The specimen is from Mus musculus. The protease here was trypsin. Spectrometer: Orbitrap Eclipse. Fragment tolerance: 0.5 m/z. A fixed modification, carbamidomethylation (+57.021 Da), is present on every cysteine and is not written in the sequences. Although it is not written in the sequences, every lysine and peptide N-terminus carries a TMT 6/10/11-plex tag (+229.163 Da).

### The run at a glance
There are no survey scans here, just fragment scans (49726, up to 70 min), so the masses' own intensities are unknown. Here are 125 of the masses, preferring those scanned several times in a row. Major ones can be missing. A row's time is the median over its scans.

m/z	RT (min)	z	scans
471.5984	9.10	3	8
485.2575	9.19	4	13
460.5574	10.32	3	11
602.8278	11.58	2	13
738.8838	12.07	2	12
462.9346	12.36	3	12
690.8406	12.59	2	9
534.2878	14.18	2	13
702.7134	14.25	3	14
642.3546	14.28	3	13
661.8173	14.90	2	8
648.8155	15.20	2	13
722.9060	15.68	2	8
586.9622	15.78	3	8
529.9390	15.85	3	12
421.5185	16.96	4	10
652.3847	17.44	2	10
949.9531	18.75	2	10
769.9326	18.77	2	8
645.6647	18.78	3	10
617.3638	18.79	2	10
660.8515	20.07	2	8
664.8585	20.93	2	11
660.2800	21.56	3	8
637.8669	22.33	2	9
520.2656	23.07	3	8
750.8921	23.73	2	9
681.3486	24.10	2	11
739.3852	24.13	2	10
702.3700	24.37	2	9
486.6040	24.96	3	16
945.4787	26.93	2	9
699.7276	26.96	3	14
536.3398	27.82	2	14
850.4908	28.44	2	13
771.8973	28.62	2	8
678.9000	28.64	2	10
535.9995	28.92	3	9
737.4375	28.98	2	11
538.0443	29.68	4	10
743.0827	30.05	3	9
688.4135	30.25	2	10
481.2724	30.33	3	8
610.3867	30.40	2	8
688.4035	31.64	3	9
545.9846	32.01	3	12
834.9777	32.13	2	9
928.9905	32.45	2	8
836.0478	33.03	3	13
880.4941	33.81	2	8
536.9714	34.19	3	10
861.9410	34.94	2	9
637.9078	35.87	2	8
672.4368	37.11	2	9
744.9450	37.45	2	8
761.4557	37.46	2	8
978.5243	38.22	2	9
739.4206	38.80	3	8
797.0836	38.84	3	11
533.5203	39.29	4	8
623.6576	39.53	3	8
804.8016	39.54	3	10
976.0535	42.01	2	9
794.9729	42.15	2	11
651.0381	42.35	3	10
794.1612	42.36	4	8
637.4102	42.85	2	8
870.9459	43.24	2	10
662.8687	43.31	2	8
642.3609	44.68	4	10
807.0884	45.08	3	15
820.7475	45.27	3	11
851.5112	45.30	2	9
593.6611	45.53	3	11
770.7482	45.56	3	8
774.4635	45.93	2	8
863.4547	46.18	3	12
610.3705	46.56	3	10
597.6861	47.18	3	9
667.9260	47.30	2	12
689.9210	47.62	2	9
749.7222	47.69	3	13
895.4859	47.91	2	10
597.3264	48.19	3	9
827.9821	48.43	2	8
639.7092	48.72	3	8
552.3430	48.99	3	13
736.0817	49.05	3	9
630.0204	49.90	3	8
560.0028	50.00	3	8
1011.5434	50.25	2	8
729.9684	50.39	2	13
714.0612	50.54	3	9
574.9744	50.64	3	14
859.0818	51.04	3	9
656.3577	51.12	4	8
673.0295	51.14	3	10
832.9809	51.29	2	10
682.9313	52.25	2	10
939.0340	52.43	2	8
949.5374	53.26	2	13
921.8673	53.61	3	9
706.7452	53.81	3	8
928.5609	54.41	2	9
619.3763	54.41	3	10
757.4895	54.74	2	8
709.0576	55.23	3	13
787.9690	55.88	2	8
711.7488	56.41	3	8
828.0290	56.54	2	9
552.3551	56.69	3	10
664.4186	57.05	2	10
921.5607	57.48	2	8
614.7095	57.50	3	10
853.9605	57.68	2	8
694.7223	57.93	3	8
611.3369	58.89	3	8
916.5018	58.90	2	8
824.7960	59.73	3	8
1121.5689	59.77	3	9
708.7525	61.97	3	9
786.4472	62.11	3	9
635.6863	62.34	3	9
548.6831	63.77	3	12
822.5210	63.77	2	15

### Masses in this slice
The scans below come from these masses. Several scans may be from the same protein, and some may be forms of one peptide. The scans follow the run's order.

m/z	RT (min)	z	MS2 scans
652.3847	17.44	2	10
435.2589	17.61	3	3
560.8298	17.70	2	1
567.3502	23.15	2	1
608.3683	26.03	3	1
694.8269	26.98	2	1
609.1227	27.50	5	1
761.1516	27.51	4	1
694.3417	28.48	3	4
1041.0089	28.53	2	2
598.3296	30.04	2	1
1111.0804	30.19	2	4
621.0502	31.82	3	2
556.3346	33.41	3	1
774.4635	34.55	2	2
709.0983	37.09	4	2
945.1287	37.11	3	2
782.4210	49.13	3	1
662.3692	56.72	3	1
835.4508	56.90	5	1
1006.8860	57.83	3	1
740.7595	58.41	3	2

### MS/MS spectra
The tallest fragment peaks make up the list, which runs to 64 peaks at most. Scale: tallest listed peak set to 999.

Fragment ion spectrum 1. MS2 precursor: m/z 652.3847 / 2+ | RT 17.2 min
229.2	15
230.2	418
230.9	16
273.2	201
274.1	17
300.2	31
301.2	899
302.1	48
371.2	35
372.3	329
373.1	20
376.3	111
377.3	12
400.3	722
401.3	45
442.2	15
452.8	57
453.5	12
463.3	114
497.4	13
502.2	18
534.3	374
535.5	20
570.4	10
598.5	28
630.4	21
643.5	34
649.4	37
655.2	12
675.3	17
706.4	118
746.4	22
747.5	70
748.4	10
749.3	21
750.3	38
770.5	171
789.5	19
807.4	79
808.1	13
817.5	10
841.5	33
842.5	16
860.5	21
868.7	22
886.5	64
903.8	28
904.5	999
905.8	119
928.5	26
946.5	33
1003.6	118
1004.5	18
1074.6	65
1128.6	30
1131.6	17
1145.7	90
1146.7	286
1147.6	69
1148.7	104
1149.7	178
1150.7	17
Peak annotations: 376.3: y1 +K, 463.3: y2 +S, 534.3: y3 +A, 649.4: y4 +D, 706.4: y5 +G, 807.4: y6 +T, 904.5: y7 +P, 452.8: y7^2, 1003.6: y8 +V, 301.2: b1 +A, 400.3: b2 +V, 497.4: b3 +P, 598.5: b4 +T, 770.5: b6 +GD, 841.5: b7 +A, 928.5: b8 +S, 886.5: y7-H2O, 273.2: a1, 372.3: a2, 643.5: precursor-H2O^2, 377.3: y1 iso1, 401.3: b2 iso1, 842.5: b7 iso1, 1004.5: y8 iso1
Shortlist:
- AVPTGDASK [firm]
Source protein: Filamin-A (Flna, Q8BTM8)

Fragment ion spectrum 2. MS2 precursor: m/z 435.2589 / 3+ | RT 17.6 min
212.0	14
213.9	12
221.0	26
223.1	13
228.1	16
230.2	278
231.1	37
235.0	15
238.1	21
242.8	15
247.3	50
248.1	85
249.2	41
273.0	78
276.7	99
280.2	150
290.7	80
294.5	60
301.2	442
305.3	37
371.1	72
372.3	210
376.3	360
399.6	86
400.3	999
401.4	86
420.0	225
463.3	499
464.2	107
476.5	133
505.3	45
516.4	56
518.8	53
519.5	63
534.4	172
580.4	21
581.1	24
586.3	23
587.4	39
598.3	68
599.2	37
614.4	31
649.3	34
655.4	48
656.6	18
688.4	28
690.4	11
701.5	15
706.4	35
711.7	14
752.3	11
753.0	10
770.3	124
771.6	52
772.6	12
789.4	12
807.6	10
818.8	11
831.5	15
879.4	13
The same neutral mass as scan 1, at another charge and at about the same time. The peaks in common include scan 1's b2, b4, b6, y1, y2, y3, y4 and y5.
Peak annotations: 376.3: y1 +K, 463.3: y2 +S, 534.4: y3 +A, 649.3: y4 +D, 706.4: y5 +G, 301.2: b1 +A, 400.3: b2 +V, 598.3: b4 +PT, 655.4: b5 +G, 770.3: b6 +D, 516.4: y3-H2O, 580.4: b4-H2O, 290.7: b4-H2O^2, 372.3: a2, 401.4: b2 iso1, 464.2: y2 iso1, 656.6: b5 iso1
Shortlist:
- AVPTGDASK [firm]
Source protein: Filamin-A (Flna, Q8BTM8)

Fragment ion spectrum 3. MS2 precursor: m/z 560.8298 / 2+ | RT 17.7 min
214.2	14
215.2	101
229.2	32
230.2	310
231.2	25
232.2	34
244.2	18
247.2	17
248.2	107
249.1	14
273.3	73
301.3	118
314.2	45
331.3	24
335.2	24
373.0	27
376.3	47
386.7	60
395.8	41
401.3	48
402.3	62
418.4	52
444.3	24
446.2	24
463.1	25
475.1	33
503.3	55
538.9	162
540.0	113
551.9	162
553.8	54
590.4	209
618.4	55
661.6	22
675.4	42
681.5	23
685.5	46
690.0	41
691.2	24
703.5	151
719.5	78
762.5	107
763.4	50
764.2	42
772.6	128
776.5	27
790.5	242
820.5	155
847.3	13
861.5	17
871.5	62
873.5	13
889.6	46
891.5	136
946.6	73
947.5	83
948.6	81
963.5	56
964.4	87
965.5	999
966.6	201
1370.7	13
Peak annotations: 232.2: y2 +GR, 331.3: y3 +V, 418.4: y4 +S, 618.4: y6 +SI, 719.5: y7 +T, 820.5: y8 +T, 301.3: b1 +A, 402.3: b2 +T, 503.3: b3 +T, 590.4: b4 +S, 703.5: b5 +I, 790.5: b6 +S, 889.6: b7 +V, 946.6: b8 +G, 214.2: y2-H2O, 215.2: y2-NH3, 314.2: y3-NH3, 401.3: y4-NH3, 685.5: b5-H2O, 772.6: b6-H2O, 871.5: b7-H2O, 273.3: a1, 675.4: a5, 762.5: a6, 551.9: precursor-H2O^2
Shortlist:
- ATTSISVGR [firm]
Source protein: Epiplakin (Eppk1, Q8R0W0)

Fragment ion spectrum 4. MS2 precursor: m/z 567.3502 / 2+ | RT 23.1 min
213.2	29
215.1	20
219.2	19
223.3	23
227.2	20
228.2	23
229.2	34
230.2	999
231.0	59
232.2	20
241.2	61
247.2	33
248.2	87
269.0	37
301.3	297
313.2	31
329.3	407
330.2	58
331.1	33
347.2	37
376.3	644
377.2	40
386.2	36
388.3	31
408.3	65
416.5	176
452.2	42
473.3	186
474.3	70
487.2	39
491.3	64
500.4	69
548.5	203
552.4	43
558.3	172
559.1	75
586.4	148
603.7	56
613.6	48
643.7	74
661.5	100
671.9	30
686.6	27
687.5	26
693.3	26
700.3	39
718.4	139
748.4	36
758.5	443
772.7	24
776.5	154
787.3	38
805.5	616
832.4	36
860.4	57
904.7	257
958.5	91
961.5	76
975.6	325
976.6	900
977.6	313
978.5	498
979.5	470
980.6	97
Peak annotations: 376.3: y1 +K, 491.3: y2 +D, 548.5: y3 +G, 661.5: y4 +L, 718.4: y5 +G, 805.5: y6 +S, 329.3: b1 +V, 416.5: b2 +S, 473.3: b3 +G, 586.4: b4 +L, 758.5: b6 +GD, 301.3: a1, 388.3: a2, 558.3: precursor-H2O^2, 377.2: y1 iso1
Shortlist:
- VSGLGDK [firm]
Source protein: Filamin-A (Flna, Q8BTM8)

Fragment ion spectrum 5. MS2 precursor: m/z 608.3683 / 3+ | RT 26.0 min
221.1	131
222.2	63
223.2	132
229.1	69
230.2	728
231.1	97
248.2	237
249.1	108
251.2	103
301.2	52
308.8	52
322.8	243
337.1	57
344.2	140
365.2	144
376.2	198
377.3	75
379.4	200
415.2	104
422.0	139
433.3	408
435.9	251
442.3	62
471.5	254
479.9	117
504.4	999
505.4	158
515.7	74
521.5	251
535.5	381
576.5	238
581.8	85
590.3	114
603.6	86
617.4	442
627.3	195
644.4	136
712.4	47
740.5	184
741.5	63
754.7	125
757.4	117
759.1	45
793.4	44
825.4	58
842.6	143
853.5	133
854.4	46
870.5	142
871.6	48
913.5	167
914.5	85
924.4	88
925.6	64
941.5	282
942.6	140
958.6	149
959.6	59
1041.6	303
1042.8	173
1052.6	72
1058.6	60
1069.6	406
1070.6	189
Peak annotations: 376.2: y1 +K, 433.3: y2 +G, 504.4: y3 +A, 617.4: y4 +L, 590.3: y9^2, 644.4: b3 +REE, 322.8: b3^2, 757.4: b4 +L, 379.4: b4^2, 870.5: b5 +L, 435.9: b5^2, 941.5: b6 +A, 471.5: b6^2, 1069.6: b7 +Q, 535.5: b7^2, 627.3: b3-NH3, 853.5: b5-NH3, 1052.6: b7-NH3, 505.4: y3 iso1, 854.4: b5-NH3 iso1, 871.6: b5 iso1, 942.6: b6 iso1, 1070.6: b7 iso1
Shortlist:
- REELLAQHLAGK [firm]
Source protein: Epiplakin (Eppk1, Q8R0W0)

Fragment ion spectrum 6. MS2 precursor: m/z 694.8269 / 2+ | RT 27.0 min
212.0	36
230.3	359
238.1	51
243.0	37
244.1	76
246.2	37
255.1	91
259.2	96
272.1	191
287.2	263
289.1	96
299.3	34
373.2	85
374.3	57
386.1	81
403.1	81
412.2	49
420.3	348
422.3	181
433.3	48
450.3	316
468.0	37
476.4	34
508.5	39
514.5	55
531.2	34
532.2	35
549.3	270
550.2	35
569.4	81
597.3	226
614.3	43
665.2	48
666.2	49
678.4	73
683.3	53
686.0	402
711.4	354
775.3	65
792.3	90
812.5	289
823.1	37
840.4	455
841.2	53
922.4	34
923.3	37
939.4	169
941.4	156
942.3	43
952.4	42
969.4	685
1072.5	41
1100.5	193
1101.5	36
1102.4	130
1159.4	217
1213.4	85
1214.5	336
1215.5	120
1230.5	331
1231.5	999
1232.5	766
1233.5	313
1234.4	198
Peak annotations: 289.1: y2 +NR, 420.3: y3 +M, 549.3: y4 +E, 678.4: y5 +E, 792.3: y6 +N, 939.4: y7 +F, 1102.4: y8 +Y, 287.2: b1 +G, 450.3: b2 +Y, 597.3: b3 +F, 711.4: b4 +N, 840.4: b5 +E, 969.4: b6 +E, 1100.5: b7 +M, 1214.5: b8 +N, 272.1: y2-NH3, 403.1: y3-NH3, 531.2: y4-H2O, 532.2: y4-NH3, 775.3: y6-NH3, 922.4: y7-NH3, 952.4: b6-NH3, 259.2: a1, 422.3: a2, 569.4: a3, 683.3: a4, 941.4: a6, 1072.5: a7, 686.0: precursor-H2O^2, 550.2: y4 iso1, 1101.5: b7 iso1, 1215.5: b8 iso1
Shortlist:
- GYFNEEMNR [firm]
Source protein: Epiplakin (Eppk1, Q8R0W0)

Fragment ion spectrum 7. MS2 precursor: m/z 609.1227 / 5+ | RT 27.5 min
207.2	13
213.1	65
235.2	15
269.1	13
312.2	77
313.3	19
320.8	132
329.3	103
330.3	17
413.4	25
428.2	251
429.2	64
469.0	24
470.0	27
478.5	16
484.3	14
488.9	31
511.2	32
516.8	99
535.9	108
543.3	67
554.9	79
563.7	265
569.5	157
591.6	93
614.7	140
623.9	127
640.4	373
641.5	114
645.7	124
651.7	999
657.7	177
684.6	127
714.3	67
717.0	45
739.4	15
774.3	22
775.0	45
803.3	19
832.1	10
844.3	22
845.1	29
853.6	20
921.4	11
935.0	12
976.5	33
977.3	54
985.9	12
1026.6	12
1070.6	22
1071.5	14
Peak annotations: 329.3: y3 +PGR, 428.2: y4 +V, 543.3: y5 +D, 640.4: y6 +P, 320.8: y6^2, 413.4: b3^2 +KTH, 470.0: b4^2 +I, 591.6: b6^2 +QD, 717.0: b8^2 +NH, 569.5: b11^3 +DGT, 623.9: b12^3 +Y, 657.7: b13^3 +T, 1070.6: b15^2 +VA, 714.3: b15^3, 312.2: y3-NH3, 976.5: b13-H2O^2, 651.7: b13-H2O^3, 429.2: y4 iso1, 641.5: y6 iso1
Shortlist:
- KTHIQDNHDGTYTVAYVPDVPGR [firm]
Source protein: Filamin-A (Flna, Q8BTM8)

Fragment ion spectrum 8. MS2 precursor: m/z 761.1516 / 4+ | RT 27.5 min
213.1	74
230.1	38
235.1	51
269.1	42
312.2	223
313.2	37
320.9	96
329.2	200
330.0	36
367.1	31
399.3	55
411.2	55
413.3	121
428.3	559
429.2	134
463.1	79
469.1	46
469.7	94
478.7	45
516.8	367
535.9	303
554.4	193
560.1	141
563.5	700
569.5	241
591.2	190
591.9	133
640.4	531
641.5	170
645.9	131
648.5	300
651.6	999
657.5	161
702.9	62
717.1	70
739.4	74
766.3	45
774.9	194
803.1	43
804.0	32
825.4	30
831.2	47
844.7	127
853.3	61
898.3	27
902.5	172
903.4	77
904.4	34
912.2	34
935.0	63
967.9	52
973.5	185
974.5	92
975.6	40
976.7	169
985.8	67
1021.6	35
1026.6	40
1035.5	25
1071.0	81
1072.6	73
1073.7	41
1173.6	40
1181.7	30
Same neutral mass as scan 7, in a different charge state and at about the same time. The peaks in common include that scan's b8^2, b11^3, b13^3, b15^2, y3, y4, y6 and y6^2.
Peak annotations: 329.2: y3 +PGR, 428.3: y4 +V, 640.4: y6 +PD, 320.9: y6^2, 739.4: y7 +V, 902.5: y8 +Y, 973.5: y9 +A, 1072.6: y10 +V, 1173.6: y11 +T, 825.4: b3 +KTH, 413.3: b3^2, 469.7: b4^2 +I, 1181.7: b6 +QD, 648.5: b7^2 +N, 717.1: b8^2 +H, 774.9: b9^2 +D, 803.1: b10^2 +G, 569.5: b11^3 +T, 935.0: b12^2 +Y, 657.5: b13^3 +T, 1071.0: b15^2 +VA, 312.2: y3-NH3, 411.2: y4-NH3, 844.7: b11-H2O^2, 976.7: b13-H2O^2, 429.2: y4 iso1, 641.5: y6 iso1, 903.4: y8 iso1, 974.5: y9 iso1, 1073.7: y10 iso1
Shortlist:
- KTHIQDNHDGTYTVAYVPDVPGR [firm]
Source protein: Filamin-A (Flna, Q8BTM8)

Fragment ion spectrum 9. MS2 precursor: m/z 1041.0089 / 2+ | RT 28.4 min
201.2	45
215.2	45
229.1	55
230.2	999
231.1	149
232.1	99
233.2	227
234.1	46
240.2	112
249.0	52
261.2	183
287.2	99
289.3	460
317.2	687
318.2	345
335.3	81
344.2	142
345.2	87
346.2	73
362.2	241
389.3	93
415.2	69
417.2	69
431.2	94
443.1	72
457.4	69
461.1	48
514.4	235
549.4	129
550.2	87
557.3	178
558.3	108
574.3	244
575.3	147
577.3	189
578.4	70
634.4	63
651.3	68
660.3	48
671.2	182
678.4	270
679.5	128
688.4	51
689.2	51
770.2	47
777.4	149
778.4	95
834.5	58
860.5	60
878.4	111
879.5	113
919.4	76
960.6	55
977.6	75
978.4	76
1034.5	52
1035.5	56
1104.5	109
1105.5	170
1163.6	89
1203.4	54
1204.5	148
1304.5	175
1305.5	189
Peak annotations: 335.3: y2 +CR, 574.3: y5 +PAA, 688.4: y6 +N, 919.4: y8 +AC, 1104.5: y10 +GQ, 1203.4: y11 +V, 1304.5: y12 +T, 834.5: y15^2 +YTV, 317.2: b1 +S, 577.3: b3 +PY, 678.4: b4 +T, 777.4: b5 +V, 878.4: b6 +T, 977.6: b7 +V, 1034.5: b8 +G, 557.3: y5-NH3, 671.2: y6-NH3, 660.3: b4-H2O, 860.5: b6-H2O, 289.3: a1, 549.4: a3, 578.4: b3 iso1, 679.5: b4 iso1, 778.4: b5 iso1
Shortlist:
- SPYTVTVGQACNPAACR [firm]
Source protein: Filamin-A (Flna, Q8BTM8)

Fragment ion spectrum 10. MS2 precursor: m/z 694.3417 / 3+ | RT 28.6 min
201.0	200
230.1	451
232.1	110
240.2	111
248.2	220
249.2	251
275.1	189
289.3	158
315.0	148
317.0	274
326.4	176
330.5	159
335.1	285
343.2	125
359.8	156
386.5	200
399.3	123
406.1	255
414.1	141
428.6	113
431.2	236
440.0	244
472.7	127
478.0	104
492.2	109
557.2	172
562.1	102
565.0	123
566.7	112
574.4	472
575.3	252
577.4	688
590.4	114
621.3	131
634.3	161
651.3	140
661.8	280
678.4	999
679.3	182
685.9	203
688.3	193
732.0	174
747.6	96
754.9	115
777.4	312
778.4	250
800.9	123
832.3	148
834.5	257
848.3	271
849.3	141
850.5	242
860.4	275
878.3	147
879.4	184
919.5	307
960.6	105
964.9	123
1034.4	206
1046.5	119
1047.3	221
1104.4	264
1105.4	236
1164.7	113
Same neutral mass as scan 9, in a different charge state and at about the same time. The peaks in common include scan 9's b6, b8, y2, y5, y6, y8, y10 and y15^2.
Peak annotations: 335.1: y2 +CR, 406.1: y3 +A, 574.4: y5 +PA, 688.3: y6 +N, 848.3: y7 +C, 919.5: y8 +A, 1047.3: y9 +Q, 1104.4: y10 +G, 834.5: y15^2, 414.1: b2 +SP, 577.4: b3 +Y, 678.4: b4 +T, 777.4: b5 +V, 878.3: b6 +T, 1034.4: b8 +VG, 557.2: y5-NH3, 860.4: b6-H2O, 317.0: b1 or y2-H2O, 679.3: b4 iso1, 849.3: y7 iso1
Shortlist:
- SPYTVTVGQACNPAACR [firm]
Source protein: Filamin-A (Flna, Q8BTM8)

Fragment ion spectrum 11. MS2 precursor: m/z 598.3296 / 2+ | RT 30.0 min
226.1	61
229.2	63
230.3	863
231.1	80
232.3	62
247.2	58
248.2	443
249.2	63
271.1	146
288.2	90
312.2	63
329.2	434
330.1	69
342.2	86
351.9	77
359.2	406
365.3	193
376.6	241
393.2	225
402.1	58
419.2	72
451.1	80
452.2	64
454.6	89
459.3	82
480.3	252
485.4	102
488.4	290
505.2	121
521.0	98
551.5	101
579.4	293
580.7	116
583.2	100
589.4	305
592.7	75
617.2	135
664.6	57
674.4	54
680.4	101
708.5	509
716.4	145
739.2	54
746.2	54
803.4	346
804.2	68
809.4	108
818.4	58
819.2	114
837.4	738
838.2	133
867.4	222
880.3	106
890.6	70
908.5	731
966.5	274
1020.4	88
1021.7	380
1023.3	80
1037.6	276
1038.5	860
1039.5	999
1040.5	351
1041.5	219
Peak annotations: 288.2: y2 +LR, 359.2: y3 +A, 488.4: y4 +E, 617.2: y5 +E, 716.4: y6 +V, 803.4: y7 +S, 402.1: y7^2, 393.2: b1 +Y, 480.3: b2 +S, 579.4: b3 +V, 708.5: b4 +E, 837.4: b5 +E, 908.5: b6 +A, 342.2: y3-NH3, 365.3: a1, 589.4: precursor-H2O^2, 838.2: b5 iso1
Shortlist:
- YSVEEALR [firm]
Source protein: Epiplakin (Eppk1, Q8R0W0)

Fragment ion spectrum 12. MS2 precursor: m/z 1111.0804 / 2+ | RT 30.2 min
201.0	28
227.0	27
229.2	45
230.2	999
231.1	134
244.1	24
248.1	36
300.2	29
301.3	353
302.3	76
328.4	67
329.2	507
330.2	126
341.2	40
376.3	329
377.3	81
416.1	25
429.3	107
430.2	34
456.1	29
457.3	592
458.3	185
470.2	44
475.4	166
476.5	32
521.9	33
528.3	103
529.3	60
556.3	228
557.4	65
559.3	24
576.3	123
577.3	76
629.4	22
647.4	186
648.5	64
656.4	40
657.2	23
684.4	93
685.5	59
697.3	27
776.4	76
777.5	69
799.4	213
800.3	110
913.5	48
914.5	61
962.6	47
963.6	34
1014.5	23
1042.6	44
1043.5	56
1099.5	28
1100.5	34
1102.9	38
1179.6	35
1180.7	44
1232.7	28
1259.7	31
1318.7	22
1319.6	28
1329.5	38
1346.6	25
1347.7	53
Peak annotations: 376.3: y1 +K, 475.4: y2 +V, 576.3: y3 +T, 647.4: y4 +A, 776.4: y5 +E, 962.6: y7 +SV, 1179.6: y9 +GC, 329.2: b1 +V, 457.3: b2 +Q, 556.3: b3 +V, 684.4: b4 +Q, 799.4: b5 +D, 913.5: b6 +N, 1042.6: b7 +E, 1099.5: b8 +G, 1259.7: b9 +C, 1346.6: b10 +S, 559.3: y3-NH3, 629.4: y4-H2O, 1329.5: b10-NH3, 301.3: a1, 429.3: a2, 528.3: a3, 656.4: a4, 1014.5: a7, 377.3: y1 iso1, 476.5: y2 iso1, 557.4: b3 iso1, 648.5: y4 iso1, 800.3: b5 iso1, 963.6: y7 iso1
Shortlist:
- VQVQDNEGCSVEATVK [firm]
Source protein: Filamin-A (Flna, Q8BTM8)

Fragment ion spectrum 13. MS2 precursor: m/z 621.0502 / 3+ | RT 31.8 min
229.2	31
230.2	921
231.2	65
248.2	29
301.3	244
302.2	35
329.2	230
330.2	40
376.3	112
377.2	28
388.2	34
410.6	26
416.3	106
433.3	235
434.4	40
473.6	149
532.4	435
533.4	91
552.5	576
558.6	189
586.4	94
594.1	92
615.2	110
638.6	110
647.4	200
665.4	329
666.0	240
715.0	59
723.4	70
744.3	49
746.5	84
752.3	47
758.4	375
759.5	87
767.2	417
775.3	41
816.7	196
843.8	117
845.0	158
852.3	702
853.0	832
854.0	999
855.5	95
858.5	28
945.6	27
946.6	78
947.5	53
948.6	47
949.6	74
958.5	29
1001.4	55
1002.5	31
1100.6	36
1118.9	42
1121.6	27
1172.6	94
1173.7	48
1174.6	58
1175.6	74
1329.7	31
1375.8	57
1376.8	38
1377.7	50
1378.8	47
Compared with scan 4, this peptide measures about 727.44 Da heavier. Shared peaks include that scan's b1, b2, b4, b6 and y1.
Peak annotations: 376.3: y1 +K, 433.3: y2 +G, 532.4: y3 +V, 647.4: y4 +D, 746.5: y5 +V, 552.5: y6^2 +K, 638.6: y8^2 +GD, 723.4: y10^2 +GL, 767.2: y11^2 +S, 329.2: b1 +V, 416.3: b2 +S, 586.4: b4 +GL, 758.4: b6 +GD, 558.6: b7^2 +K, 1329.7: b9 +VD, 665.4: b9^2, 301.3: a1, 388.2: a2, 615.2: precursor-H2O^3, 377.2: y1 iso1, 434.4: y2 iso1, 533.4: y3 iso1, 759.5: b6 iso1
Shortlist:
- VSGLGDKVDVGK [firm]
Source protein: Filamin-A (Flna, Q8BTM8)

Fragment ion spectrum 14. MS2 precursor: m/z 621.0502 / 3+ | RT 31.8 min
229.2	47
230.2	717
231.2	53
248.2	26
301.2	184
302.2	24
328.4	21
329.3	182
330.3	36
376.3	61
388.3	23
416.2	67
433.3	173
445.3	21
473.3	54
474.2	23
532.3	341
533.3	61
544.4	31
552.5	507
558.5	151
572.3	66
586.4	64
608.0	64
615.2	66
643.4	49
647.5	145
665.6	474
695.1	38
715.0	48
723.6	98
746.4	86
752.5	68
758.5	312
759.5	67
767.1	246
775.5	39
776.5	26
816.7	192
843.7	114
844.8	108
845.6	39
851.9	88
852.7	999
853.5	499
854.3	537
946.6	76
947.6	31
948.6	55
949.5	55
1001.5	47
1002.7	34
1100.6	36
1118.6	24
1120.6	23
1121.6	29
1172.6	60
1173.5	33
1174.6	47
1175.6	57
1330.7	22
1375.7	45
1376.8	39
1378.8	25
Same precursor as scan 13 and at about the same time. The peaks in common include scan 13's y1, y2, y3, y4, y5, y6^2, y10^2 and y11^2.
Peak annotations: 376.3: y1 +K, 433.3: y2 +G, 532.3: y3 +V, 647.5: y4 +D, 746.4: y5 +V, 552.5: y6^2 +K, 695.1: y9^2 +LGD, 723.6: y10^2 +G, 767.1: y11^2 +S, 329.3: b1 +V, 473.3: b3 +SG, 586.4: b4 +L, 643.4: b5 +G, 758.5: b6 +D, 558.5: b7^2 +K, 608.0: b8^2 +V, 665.6: b9^2 +D, 301.2: a1, 388.3: a2, 445.3: a3, 474.2: b3 iso1, 533.3: y3 iso1, 759.5: b6 iso1
Shortlist:
- VSGLGDKVDVGK [firm]
Source protein: Filamin-A (Flna, Q8BTM8)

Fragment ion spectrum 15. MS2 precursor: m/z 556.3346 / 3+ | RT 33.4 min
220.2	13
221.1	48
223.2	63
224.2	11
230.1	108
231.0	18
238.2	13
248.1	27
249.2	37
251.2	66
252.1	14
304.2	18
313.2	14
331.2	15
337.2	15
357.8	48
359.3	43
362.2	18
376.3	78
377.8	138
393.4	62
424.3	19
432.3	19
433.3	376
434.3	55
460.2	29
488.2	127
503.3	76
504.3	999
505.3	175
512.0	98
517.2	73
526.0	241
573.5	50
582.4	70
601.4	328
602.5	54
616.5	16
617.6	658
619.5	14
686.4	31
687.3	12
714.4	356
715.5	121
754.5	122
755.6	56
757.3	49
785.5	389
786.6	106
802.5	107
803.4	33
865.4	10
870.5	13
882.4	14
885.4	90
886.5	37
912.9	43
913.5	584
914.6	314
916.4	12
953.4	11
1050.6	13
Compared with scan 5, the neutral mass is about 156.10 Da lighter. Shared peaks include scan 5's y1, y2 and y3. Moved by the same mass, divided by the ion's charge: that scan's b3 to 488.2 (b2 here), b4 to 601.4 (b3 here), b5 to 714.4 (b4 here), b6 to 785.5 (b5 here), b6^2 to 393.4 (b5^2 here).
Peak annotations: 376.3: y1 +K, 433.3: y2 +G, 504.3: y3 +A, 754.5: y5 +HL, 377.8: y5^2, 359.3: b1 +E, 488.2: b2 +E, 601.4: b3 +L, 714.4: b4 +L, 785.5: b5 +A, 393.4: b5^2, 913.5: b6 +Q, 1050.6: b7 +H, 526.0: b7^2, 582.4: b8^2 +L, 460.2: a2, 617.6: y4 or b9^2, 434.3: y2 iso1, 505.3: y3 iso1, 602.5: b3 iso1, 715.5: b4 iso1, 755.6: y5 iso1, 786.6: b5 iso1, 914.6: b6 iso1
Shortlist:
- EELLAQHLAGK [firm]
Source protein: Epiplakin (Eppk1, Q8R0W0)

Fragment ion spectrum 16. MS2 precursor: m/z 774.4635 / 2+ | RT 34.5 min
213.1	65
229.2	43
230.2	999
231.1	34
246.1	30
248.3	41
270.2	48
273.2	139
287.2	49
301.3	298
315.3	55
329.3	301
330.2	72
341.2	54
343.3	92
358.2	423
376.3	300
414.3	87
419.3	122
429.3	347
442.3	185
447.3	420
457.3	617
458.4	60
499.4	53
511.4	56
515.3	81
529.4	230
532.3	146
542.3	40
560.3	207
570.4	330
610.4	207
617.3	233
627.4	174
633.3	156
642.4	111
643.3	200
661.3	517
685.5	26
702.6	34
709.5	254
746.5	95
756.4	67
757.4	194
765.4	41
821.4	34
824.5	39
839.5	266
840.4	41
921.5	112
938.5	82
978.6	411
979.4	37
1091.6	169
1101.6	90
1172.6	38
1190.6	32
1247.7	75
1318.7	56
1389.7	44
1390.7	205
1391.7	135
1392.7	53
Peak annotations: 376.3: y1 +K, 447.3: y2 +A, 610.4: y3 +Y, 709.5: y4 +V, 824.5: y5 +D, 921.5: y6 +P, 978.6: y7 +G, 1091.6: y8 +I, 1190.6: y9 +V, 1247.7: y10 +G, 301.3: b1 +A, 358.2: b2 +G, 457.3: b3 +V, 570.4: b4 +I, 627.4: b5 +G, 839.5: b7 +PD, 938.5: b8 +V, 1101.6: b9 +Y, 1172.6: b10 +A, 341.2: b2-NH3, 821.4: b7-H2O, 273.2: a1, 429.3: a3, 542.3: a4, 765.4: precursor-H2O^2, 458.4: b3 iso1, 840.4: b7 iso1, 979.4: y7 iso1
Shortlist:
- AGVIGPDVYAK [firm]
Source protein: Epiplakin (Eppk1, Q8R0W0)

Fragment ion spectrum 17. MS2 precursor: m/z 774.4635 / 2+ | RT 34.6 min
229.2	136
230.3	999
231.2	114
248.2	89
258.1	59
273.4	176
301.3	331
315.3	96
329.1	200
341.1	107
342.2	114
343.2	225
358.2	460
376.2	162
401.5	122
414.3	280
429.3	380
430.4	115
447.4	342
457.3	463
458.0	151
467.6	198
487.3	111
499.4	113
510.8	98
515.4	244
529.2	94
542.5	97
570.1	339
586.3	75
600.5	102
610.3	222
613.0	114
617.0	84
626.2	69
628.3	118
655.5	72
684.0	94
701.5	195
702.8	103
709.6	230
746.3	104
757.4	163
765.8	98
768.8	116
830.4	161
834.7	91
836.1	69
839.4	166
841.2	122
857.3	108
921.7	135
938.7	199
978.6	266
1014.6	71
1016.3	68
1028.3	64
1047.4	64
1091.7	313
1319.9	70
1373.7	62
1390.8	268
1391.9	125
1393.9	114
Same precursor as scan 16 and at about the same time. Recurring here: scan 16's b8, y1, y2, y3, y4, y6, y7 and y8.
Peak annotations: 376.2: y1 +K, 447.4: y2 +A, 610.3: y3 +Y, 709.6: y4 +V, 921.7: y6 +PD, 978.6: y7 +G, 1091.7: y8 +I, 301.3: b1 +A, 358.2: b2 +G, 457.3: b3 +V, 570.1: b4 +I, 839.4: b7 +GPD, 938.7: b8 +V, 273.4: a1, 429.3: a3, 542.5: a4
Shortlist:
- AGVIGPDVYAK [firm]
Source protein: Epiplakin (Eppk1, Q8R0W0)

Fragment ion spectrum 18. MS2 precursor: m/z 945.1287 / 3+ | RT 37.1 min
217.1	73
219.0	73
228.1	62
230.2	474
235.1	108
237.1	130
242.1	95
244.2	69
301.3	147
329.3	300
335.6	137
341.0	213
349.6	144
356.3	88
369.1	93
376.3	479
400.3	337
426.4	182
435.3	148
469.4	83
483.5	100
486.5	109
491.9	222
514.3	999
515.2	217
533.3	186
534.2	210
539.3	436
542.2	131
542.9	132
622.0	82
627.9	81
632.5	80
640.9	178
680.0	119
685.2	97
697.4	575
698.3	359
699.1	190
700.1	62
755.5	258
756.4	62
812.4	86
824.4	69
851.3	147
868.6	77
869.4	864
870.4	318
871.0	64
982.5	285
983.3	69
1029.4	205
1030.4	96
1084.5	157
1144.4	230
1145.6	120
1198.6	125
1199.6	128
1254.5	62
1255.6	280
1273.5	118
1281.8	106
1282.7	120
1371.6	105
Peak annotations: 376.3: y1 +K, 539.3: y2 +Y, 697.4: y4 +GT, 812.4: y5 +D, 1029.4: y7 +CG, 1144.4: y8 +D, 1371.6: y10 +VQ, 329.3: b1 +V, 400.3: b2 +A, 514.3: b3 +N, 755.5: b6 +PSG, 982.5: b8 +NL, 1198.6: b10 +TD, 1254.5: y9-H2O, 1255.6: y9-NH3, 301.3: a1, 435.3: y6^2 or b7^2, 869.4: y6 or b7, 515.2: b3 iso1, 756.4: b6 iso1, 983.3: b8 iso1, 1030.4: y7 iso1
Shortlist:
- VANPSGNLTDTYVQDCGDGTYK [firm]
Source protein: Filamin-A (Flna, Q8BTM8)

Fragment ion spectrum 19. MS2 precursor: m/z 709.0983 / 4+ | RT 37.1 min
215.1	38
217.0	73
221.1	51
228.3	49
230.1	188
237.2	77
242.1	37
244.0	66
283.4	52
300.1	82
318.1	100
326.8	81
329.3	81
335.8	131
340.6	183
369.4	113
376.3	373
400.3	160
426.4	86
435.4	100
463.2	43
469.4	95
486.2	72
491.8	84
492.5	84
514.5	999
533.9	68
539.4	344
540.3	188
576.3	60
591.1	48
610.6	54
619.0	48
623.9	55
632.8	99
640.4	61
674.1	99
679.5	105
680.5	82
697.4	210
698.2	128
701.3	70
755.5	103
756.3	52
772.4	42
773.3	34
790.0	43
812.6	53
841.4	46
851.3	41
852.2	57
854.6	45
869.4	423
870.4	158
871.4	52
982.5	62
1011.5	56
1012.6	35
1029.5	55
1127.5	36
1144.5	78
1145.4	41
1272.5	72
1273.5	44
The same neutral mass as scan 18, in a different charge state and at about the same time. Shared peaks include that scan's b3, b6, b8, y1, y2, y4, y7 and y8.
Peak annotations: 376.3: y1 +K, 539.4: y2 +Y, 640.4: y3 +T, 697.4: y4 +G, 1029.5: y7 +CGD, 1144.5: y8 +D, 1272.5: y9 +Q, 329.3: b1 +V, 400.3: b2 +A, 514.5: b3 +N, 755.5: b6 +PSG, 982.5: b8 +NL, 491.8: b8^2, 1127.5: y8-NH3, 772.4: b13-H2O^2, 841.4: a7, 435.4: y6^2 or b7^2, 869.4: y6 or b7, 756.3: b6 iso1, 1145.4: y8 iso1, 1273.5: y9 iso1
Shortlist:
- VANPSGNLTDTYVQDCGDGTYK [firm]
Source protein: Filamin-A (Flna, Q8BTM8)

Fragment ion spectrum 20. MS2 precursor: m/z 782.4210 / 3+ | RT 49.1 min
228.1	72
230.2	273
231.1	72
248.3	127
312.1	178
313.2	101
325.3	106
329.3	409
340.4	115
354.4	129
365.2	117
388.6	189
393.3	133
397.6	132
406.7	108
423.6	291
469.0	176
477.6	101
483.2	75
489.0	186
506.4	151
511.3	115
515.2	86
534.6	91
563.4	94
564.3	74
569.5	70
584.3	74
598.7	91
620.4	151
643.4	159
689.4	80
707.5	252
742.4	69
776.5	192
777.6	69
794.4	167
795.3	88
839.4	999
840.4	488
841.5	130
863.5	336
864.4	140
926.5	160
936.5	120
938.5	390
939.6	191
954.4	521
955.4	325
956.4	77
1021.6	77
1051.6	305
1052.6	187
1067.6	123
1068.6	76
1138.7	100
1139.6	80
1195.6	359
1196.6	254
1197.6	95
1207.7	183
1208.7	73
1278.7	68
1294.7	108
Peak annotations: 329.3: y3 +PGR, 515.2: y5 +GE, 643.4: y6 +Q, 742.4: y7 +V, 839.4: y8 +P, 938.5: y9 +V, 1051.6: y10 +L, 1207.7: y12 +GV, 1278.7: y13 +A, 863.5: y17^2, 393.3: b1 +Y, 506.4: b2 +L, 563.4: b3 +G, 620.4: b4 +G, 707.5: b5 +S, 354.4: b5^2, 794.4: b6 +S, 954.4: b7 +C, 1067.6: b8 +I, 1138.7: b9 +A, 1195.6: b10 +G, 1294.7: b11 +V, 312.1: y3-NH3, 689.4: b5-H2O, 936.5: b7-H2O, 365.2: a1, 926.5: a7, 795.3: b6 iso1, 840.4: y8 iso1, 939.6: y9 iso1, 955.4: b7 iso1, 1052.6: y10 iso1, 1068.6: b8 iso1, 1139.6: b9 iso1, 1196.6: b10 iso1, 1208.7: y12 iso1
Shortlist:
- YLGGSSCIAGVLVPVQGEPGR [firm]
Source protein: Epiplakin (Eppk1, Q8R0W0)

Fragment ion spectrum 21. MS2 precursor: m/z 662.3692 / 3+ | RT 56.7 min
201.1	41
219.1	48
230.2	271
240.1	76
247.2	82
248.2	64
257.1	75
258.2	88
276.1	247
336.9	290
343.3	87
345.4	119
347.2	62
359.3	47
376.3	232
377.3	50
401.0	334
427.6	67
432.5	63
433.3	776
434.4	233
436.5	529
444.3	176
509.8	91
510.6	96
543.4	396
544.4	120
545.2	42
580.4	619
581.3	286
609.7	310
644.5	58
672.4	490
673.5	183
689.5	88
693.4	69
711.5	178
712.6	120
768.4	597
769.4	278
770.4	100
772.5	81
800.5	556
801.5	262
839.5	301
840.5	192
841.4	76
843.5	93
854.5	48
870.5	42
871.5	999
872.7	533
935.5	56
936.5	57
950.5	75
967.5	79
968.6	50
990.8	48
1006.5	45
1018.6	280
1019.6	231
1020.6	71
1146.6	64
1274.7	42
Peak annotations: 376.3: y1 +K, 433.3: y2 +G, 580.4: y3 +F, 711.5: y4 +M, 768.4: y5 +G, 839.5: y6 +A, 967.5: y7 +Q, 343.3: b1 +L, 444.3: b2 +T, 543.4: b3 +V, 672.4: b4 +E, 336.9: b4^2, 800.5: b5 +Q, 401.0: b5^2, 871.5: b6 +A, 1018.6: b7 +F, 509.8: b7^2, 1146.6: b8 +Q, 609.7: b9^2 +A, 1274.7: b10 +G, 359.3: y1-NH3, 693.4: y4-H2O, 950.5: y7-NH3, 854.5: b6-NH3, 644.5: a4, 772.5: a5, 843.5: a6, 377.3: y1 iso1, 434.4: y2 iso1, 544.4: b3 iso1, 581.3: y3 iso1, 673.5: b4 iso1, 769.4: y5 iso1, 801.5: b5 iso1, 840.5: y6 iso1, 872.7: b6 iso1, 968.6: y7 iso1, 1019.6: b7 iso1
Shortlist:
- LTVEQAFQAGMFGK [firm]
Source protein: Epiplakin (Eppk1, Q8R0W0)

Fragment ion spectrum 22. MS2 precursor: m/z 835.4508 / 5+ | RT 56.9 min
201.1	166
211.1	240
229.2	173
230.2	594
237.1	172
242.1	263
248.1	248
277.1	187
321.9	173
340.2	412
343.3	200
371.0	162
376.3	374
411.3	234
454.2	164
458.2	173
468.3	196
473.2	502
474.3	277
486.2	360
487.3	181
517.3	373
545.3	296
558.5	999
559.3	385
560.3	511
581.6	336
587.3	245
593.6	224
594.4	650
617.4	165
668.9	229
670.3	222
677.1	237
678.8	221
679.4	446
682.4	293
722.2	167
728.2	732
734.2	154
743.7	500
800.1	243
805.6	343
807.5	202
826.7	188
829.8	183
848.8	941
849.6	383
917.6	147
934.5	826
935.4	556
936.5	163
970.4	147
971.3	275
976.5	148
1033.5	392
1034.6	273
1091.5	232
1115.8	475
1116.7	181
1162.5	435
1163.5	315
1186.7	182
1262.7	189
Peak annotations: 376.3: y1 +K, 560.3: y3 +PS, 917.6: y4 +K, 1115.8: y6 +PT, 558.5: y6^2, 1186.7: y7 +A, 743.7: y10^2 +EAV, 800.1: y11^2 +L, 848.8: y12^2 +P, 1091.5: y17^2, 728.2: y17^3, 545.3: b3 +EEG, 321.9: b4^2 +P, 934.5: b6 +YE, 1033.5: b7 +V, 1162.5: b8 +E, 517.3: a3, 935.4: b6 iso1, 1034.6: b7 iso1, 1116.7: y6 iso1, 1163.5: b8 iso1
Shortlist:
- EEGPYEVEVTYDGVPVPGSPFPLEAVAPTKPSK [firm]
Source protein: Filamin-A (Flna, Q8BTM8)

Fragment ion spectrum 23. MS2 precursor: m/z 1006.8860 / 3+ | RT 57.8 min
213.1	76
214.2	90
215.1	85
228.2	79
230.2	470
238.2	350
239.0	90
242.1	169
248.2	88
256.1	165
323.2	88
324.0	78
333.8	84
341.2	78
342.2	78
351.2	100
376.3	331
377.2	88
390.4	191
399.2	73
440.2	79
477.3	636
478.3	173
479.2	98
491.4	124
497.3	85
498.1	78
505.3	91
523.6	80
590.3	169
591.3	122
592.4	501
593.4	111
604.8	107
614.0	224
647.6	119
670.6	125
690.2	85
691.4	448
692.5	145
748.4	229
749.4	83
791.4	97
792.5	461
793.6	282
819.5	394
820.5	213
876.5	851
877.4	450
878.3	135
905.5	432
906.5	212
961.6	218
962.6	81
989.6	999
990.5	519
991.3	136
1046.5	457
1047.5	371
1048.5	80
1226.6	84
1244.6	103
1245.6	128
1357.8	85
Peak annotations: 376.3: y1 +K, 477.3: y2 +T, 592.4: y3 +D, 792.5: y5 +TV, 905.5: y6 +I, 491.4: b2 +CT, 590.3: b3 +V, 748.4: b5 +TG, 819.5: b6 +A, 876.5: b7 +G, 989.6: b8 +I, 1046.5: b9 +G, 1244.6: b11 +PT, 1357.8: b12 +I, 1226.6: b11-H2O, 670.6: b12-H2O^2, 961.6: a8, 691.4: y4 or b4, 377.2: y1 iso1, 478.3: y2 iso1, 593.4: y3 iso1, 749.4: b5 iso1, 793.6: y5 iso1, 820.5: b6 iso1, 877.4: b7 iso1, 906.5: y6 iso1, 990.5: b8 iso1, 1047.5: b9 iso1
Shortlist:
- CTVTGAGIGPTIQIGEETVITVDTK [firm]
Source protein: a variant or close relative of Filamin-A (Flna, Q8BTM8)

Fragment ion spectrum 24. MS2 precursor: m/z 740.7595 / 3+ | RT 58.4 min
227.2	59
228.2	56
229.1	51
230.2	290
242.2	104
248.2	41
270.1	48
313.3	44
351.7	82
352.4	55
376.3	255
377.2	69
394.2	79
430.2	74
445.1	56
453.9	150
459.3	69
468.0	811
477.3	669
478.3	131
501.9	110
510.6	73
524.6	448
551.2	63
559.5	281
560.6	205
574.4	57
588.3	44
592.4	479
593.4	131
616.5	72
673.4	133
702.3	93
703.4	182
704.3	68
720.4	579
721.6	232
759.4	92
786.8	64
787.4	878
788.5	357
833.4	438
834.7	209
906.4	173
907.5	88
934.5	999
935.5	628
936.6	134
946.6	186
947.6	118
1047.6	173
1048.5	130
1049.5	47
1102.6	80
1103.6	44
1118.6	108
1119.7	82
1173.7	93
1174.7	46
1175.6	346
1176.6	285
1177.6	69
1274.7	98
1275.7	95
Peak annotations: 376.3: y1 +K, 477.3: y2 +T, 592.4: y3 +D, 720.4: y4 +Q, 833.4: y5 +I, 946.6: y6 +L, 1102.6: y8 +GV, 1173.7: y9 +A, 430.2: b2 +SL, 616.5: b4 +EG, 673.4: b5 +G, 787.4: b6 +N, 394.2: b6^2, 934.5: b7 +F, 1047.6: b8 +I, 524.6: b8^2, 1118.6: b9 +A, 1175.6: b10 +G, 1274.7: b11 +V, 459.3: y2-H2O, 574.4: y3-H2O, 703.4: y4-NH3, 759.4: a6, 377.2: y1 iso1, 478.3: y2 iso1, 593.4: y3 iso1, 704.3: y4-NH3 iso1, 721.6: y4 iso1, 788.5: b6 iso1, 935.5: b7 iso1, 947.6: y6 iso1, 1048.5: b8 iso1, 1103.6: y8 iso1, 1119.7: b9 iso1, 1174.7: y9 iso1, 1176.6: b10 iso1, 1275.7: b11 iso1
Shortlist:
- SLEGGNFIAGVLIQDTK [firm]
Source protein: Epiplakin (Eppk1, Q8R0W0)

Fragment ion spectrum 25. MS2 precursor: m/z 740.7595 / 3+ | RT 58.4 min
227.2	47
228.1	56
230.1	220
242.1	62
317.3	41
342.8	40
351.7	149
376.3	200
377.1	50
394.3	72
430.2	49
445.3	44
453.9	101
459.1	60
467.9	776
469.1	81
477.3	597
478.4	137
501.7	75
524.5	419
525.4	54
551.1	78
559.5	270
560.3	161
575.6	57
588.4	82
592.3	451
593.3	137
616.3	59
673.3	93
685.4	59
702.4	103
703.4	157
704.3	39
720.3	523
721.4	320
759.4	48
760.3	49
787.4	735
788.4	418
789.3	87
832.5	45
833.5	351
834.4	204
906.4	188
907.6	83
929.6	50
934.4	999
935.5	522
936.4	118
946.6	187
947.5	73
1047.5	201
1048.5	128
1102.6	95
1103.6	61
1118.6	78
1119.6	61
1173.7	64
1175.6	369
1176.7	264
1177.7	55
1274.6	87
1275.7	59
The same precursor as scan 24 and at about the same time. Shared peaks include that scan's y1, y2, y3, y4, y5, y6, y8 and y9.
Peak annotations: 376.3: y1 +K, 477.3: y2 +T, 592.3: y3 +D, 720.3: y4 +Q, 833.5: y5 +I, 946.6: y6 +L, 1102.6: y8 +GV, 1173.7: y9 +A, 317.3: b1 +S, 430.2: b2 +L, 559.5: b3 +E, 616.3: b4 +G, 673.3: b5 +G, 787.4: b6 +N, 934.4: b7 +F, 467.9: b7^2, 1047.5: b8 +I, 524.5: b8^2, 1118.6: b9 +A, 1175.6: b10 +G, 588.4: b10^2, 1274.6: b11 +V, 702.4: y4-H2O, 703.4: y4-NH3, 929.6: y6-NH3, 685.4: b12-H2O^2, 759.4: a6, 906.4: a7, 377.1: y1 iso1, 478.4: y2 iso1, 593.3: y3 iso1, 704.3: y4-NH3 iso1, 721.4: y4 iso1, 788.4: b6 iso1, 834.4: y5 iso1, 935.5: b7 iso1, 947.5: y6 iso1, 1048.5: b8 iso1, 1103.6: y8 iso1, 1119.6: b9 iso1, 1176.7: b10 iso1, 1275.7: b11 iso1
Shortlist:
- SLEGGNFIAGVLIQDTK [firm]
Source protein: Epiplakin (Eppk1, Q8R0W0)

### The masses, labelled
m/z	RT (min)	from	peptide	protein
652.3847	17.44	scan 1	AVPTGDASK	Flna
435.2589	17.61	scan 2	AVPTGDASK	Flna
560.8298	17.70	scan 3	ATTSISVGR	Eppk1
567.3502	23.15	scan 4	VSGLGDK	Flna
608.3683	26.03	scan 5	REELLAQHLAGK	Eppk1
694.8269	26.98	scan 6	GYFNEEMNR	Eppk1
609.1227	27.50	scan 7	KTHIQDNHDGTYTVAYVPDVPGR	Flna
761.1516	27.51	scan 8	KTHIQDNHDGTYTVAYVPDVPGR	Flna
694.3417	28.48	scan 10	SPYTVTVGQACNPAACR	Flna
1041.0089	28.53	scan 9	SPYTVTVGQACNPAACR	Flna
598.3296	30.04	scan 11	YSVEEALR	Eppk1
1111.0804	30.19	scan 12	VQVQDNEGCSVEATVK	Flna
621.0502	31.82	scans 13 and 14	VSGLGDKVDVGK	Flna
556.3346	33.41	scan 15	EELLAQHLAGK	Eppk1
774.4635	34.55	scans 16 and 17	AGVIGPDVYAK	Eppk1
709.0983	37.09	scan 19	VANPSGNLTDTYVQDCGDGTYK	Flna
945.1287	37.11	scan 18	VANPSGNLTDTYVQDCGDGTYK	Flna
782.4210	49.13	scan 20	YLGGSSCIAGVLVPVQGEPGR	Eppk1
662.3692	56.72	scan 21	LTVEQAFQAGMFGK	Eppk1
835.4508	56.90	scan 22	EEGPYEVEVTYDGVPVPGSPFPLEAVAPTKPSK	Flna
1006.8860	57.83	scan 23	CTVTGAGIGPTIQIGEETVITVDTK	a variant or close relative of Flna
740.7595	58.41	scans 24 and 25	SLEGGNFIAGVLIQDTK	Eppk1

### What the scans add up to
- Scans 1, 2, 4, 7, 8, 9, 10, 12, 13, 14, 18, 19, 22 and 23: 9 peptides of Filamin-A (Flna, Q8BTM8) or of its close relatives.
- Scans 3, 5, 6, 11, 15, 16, 17, 20, 21, 24 and 25: 9 peptides of Epiplakin (Eppk1, Q8R0W0). These scans cover residues 502-510, 670-688, 1574-1590, 1631-1644, 1716-1724, 2660-2671 and 2742-2762 of its 6548 residues.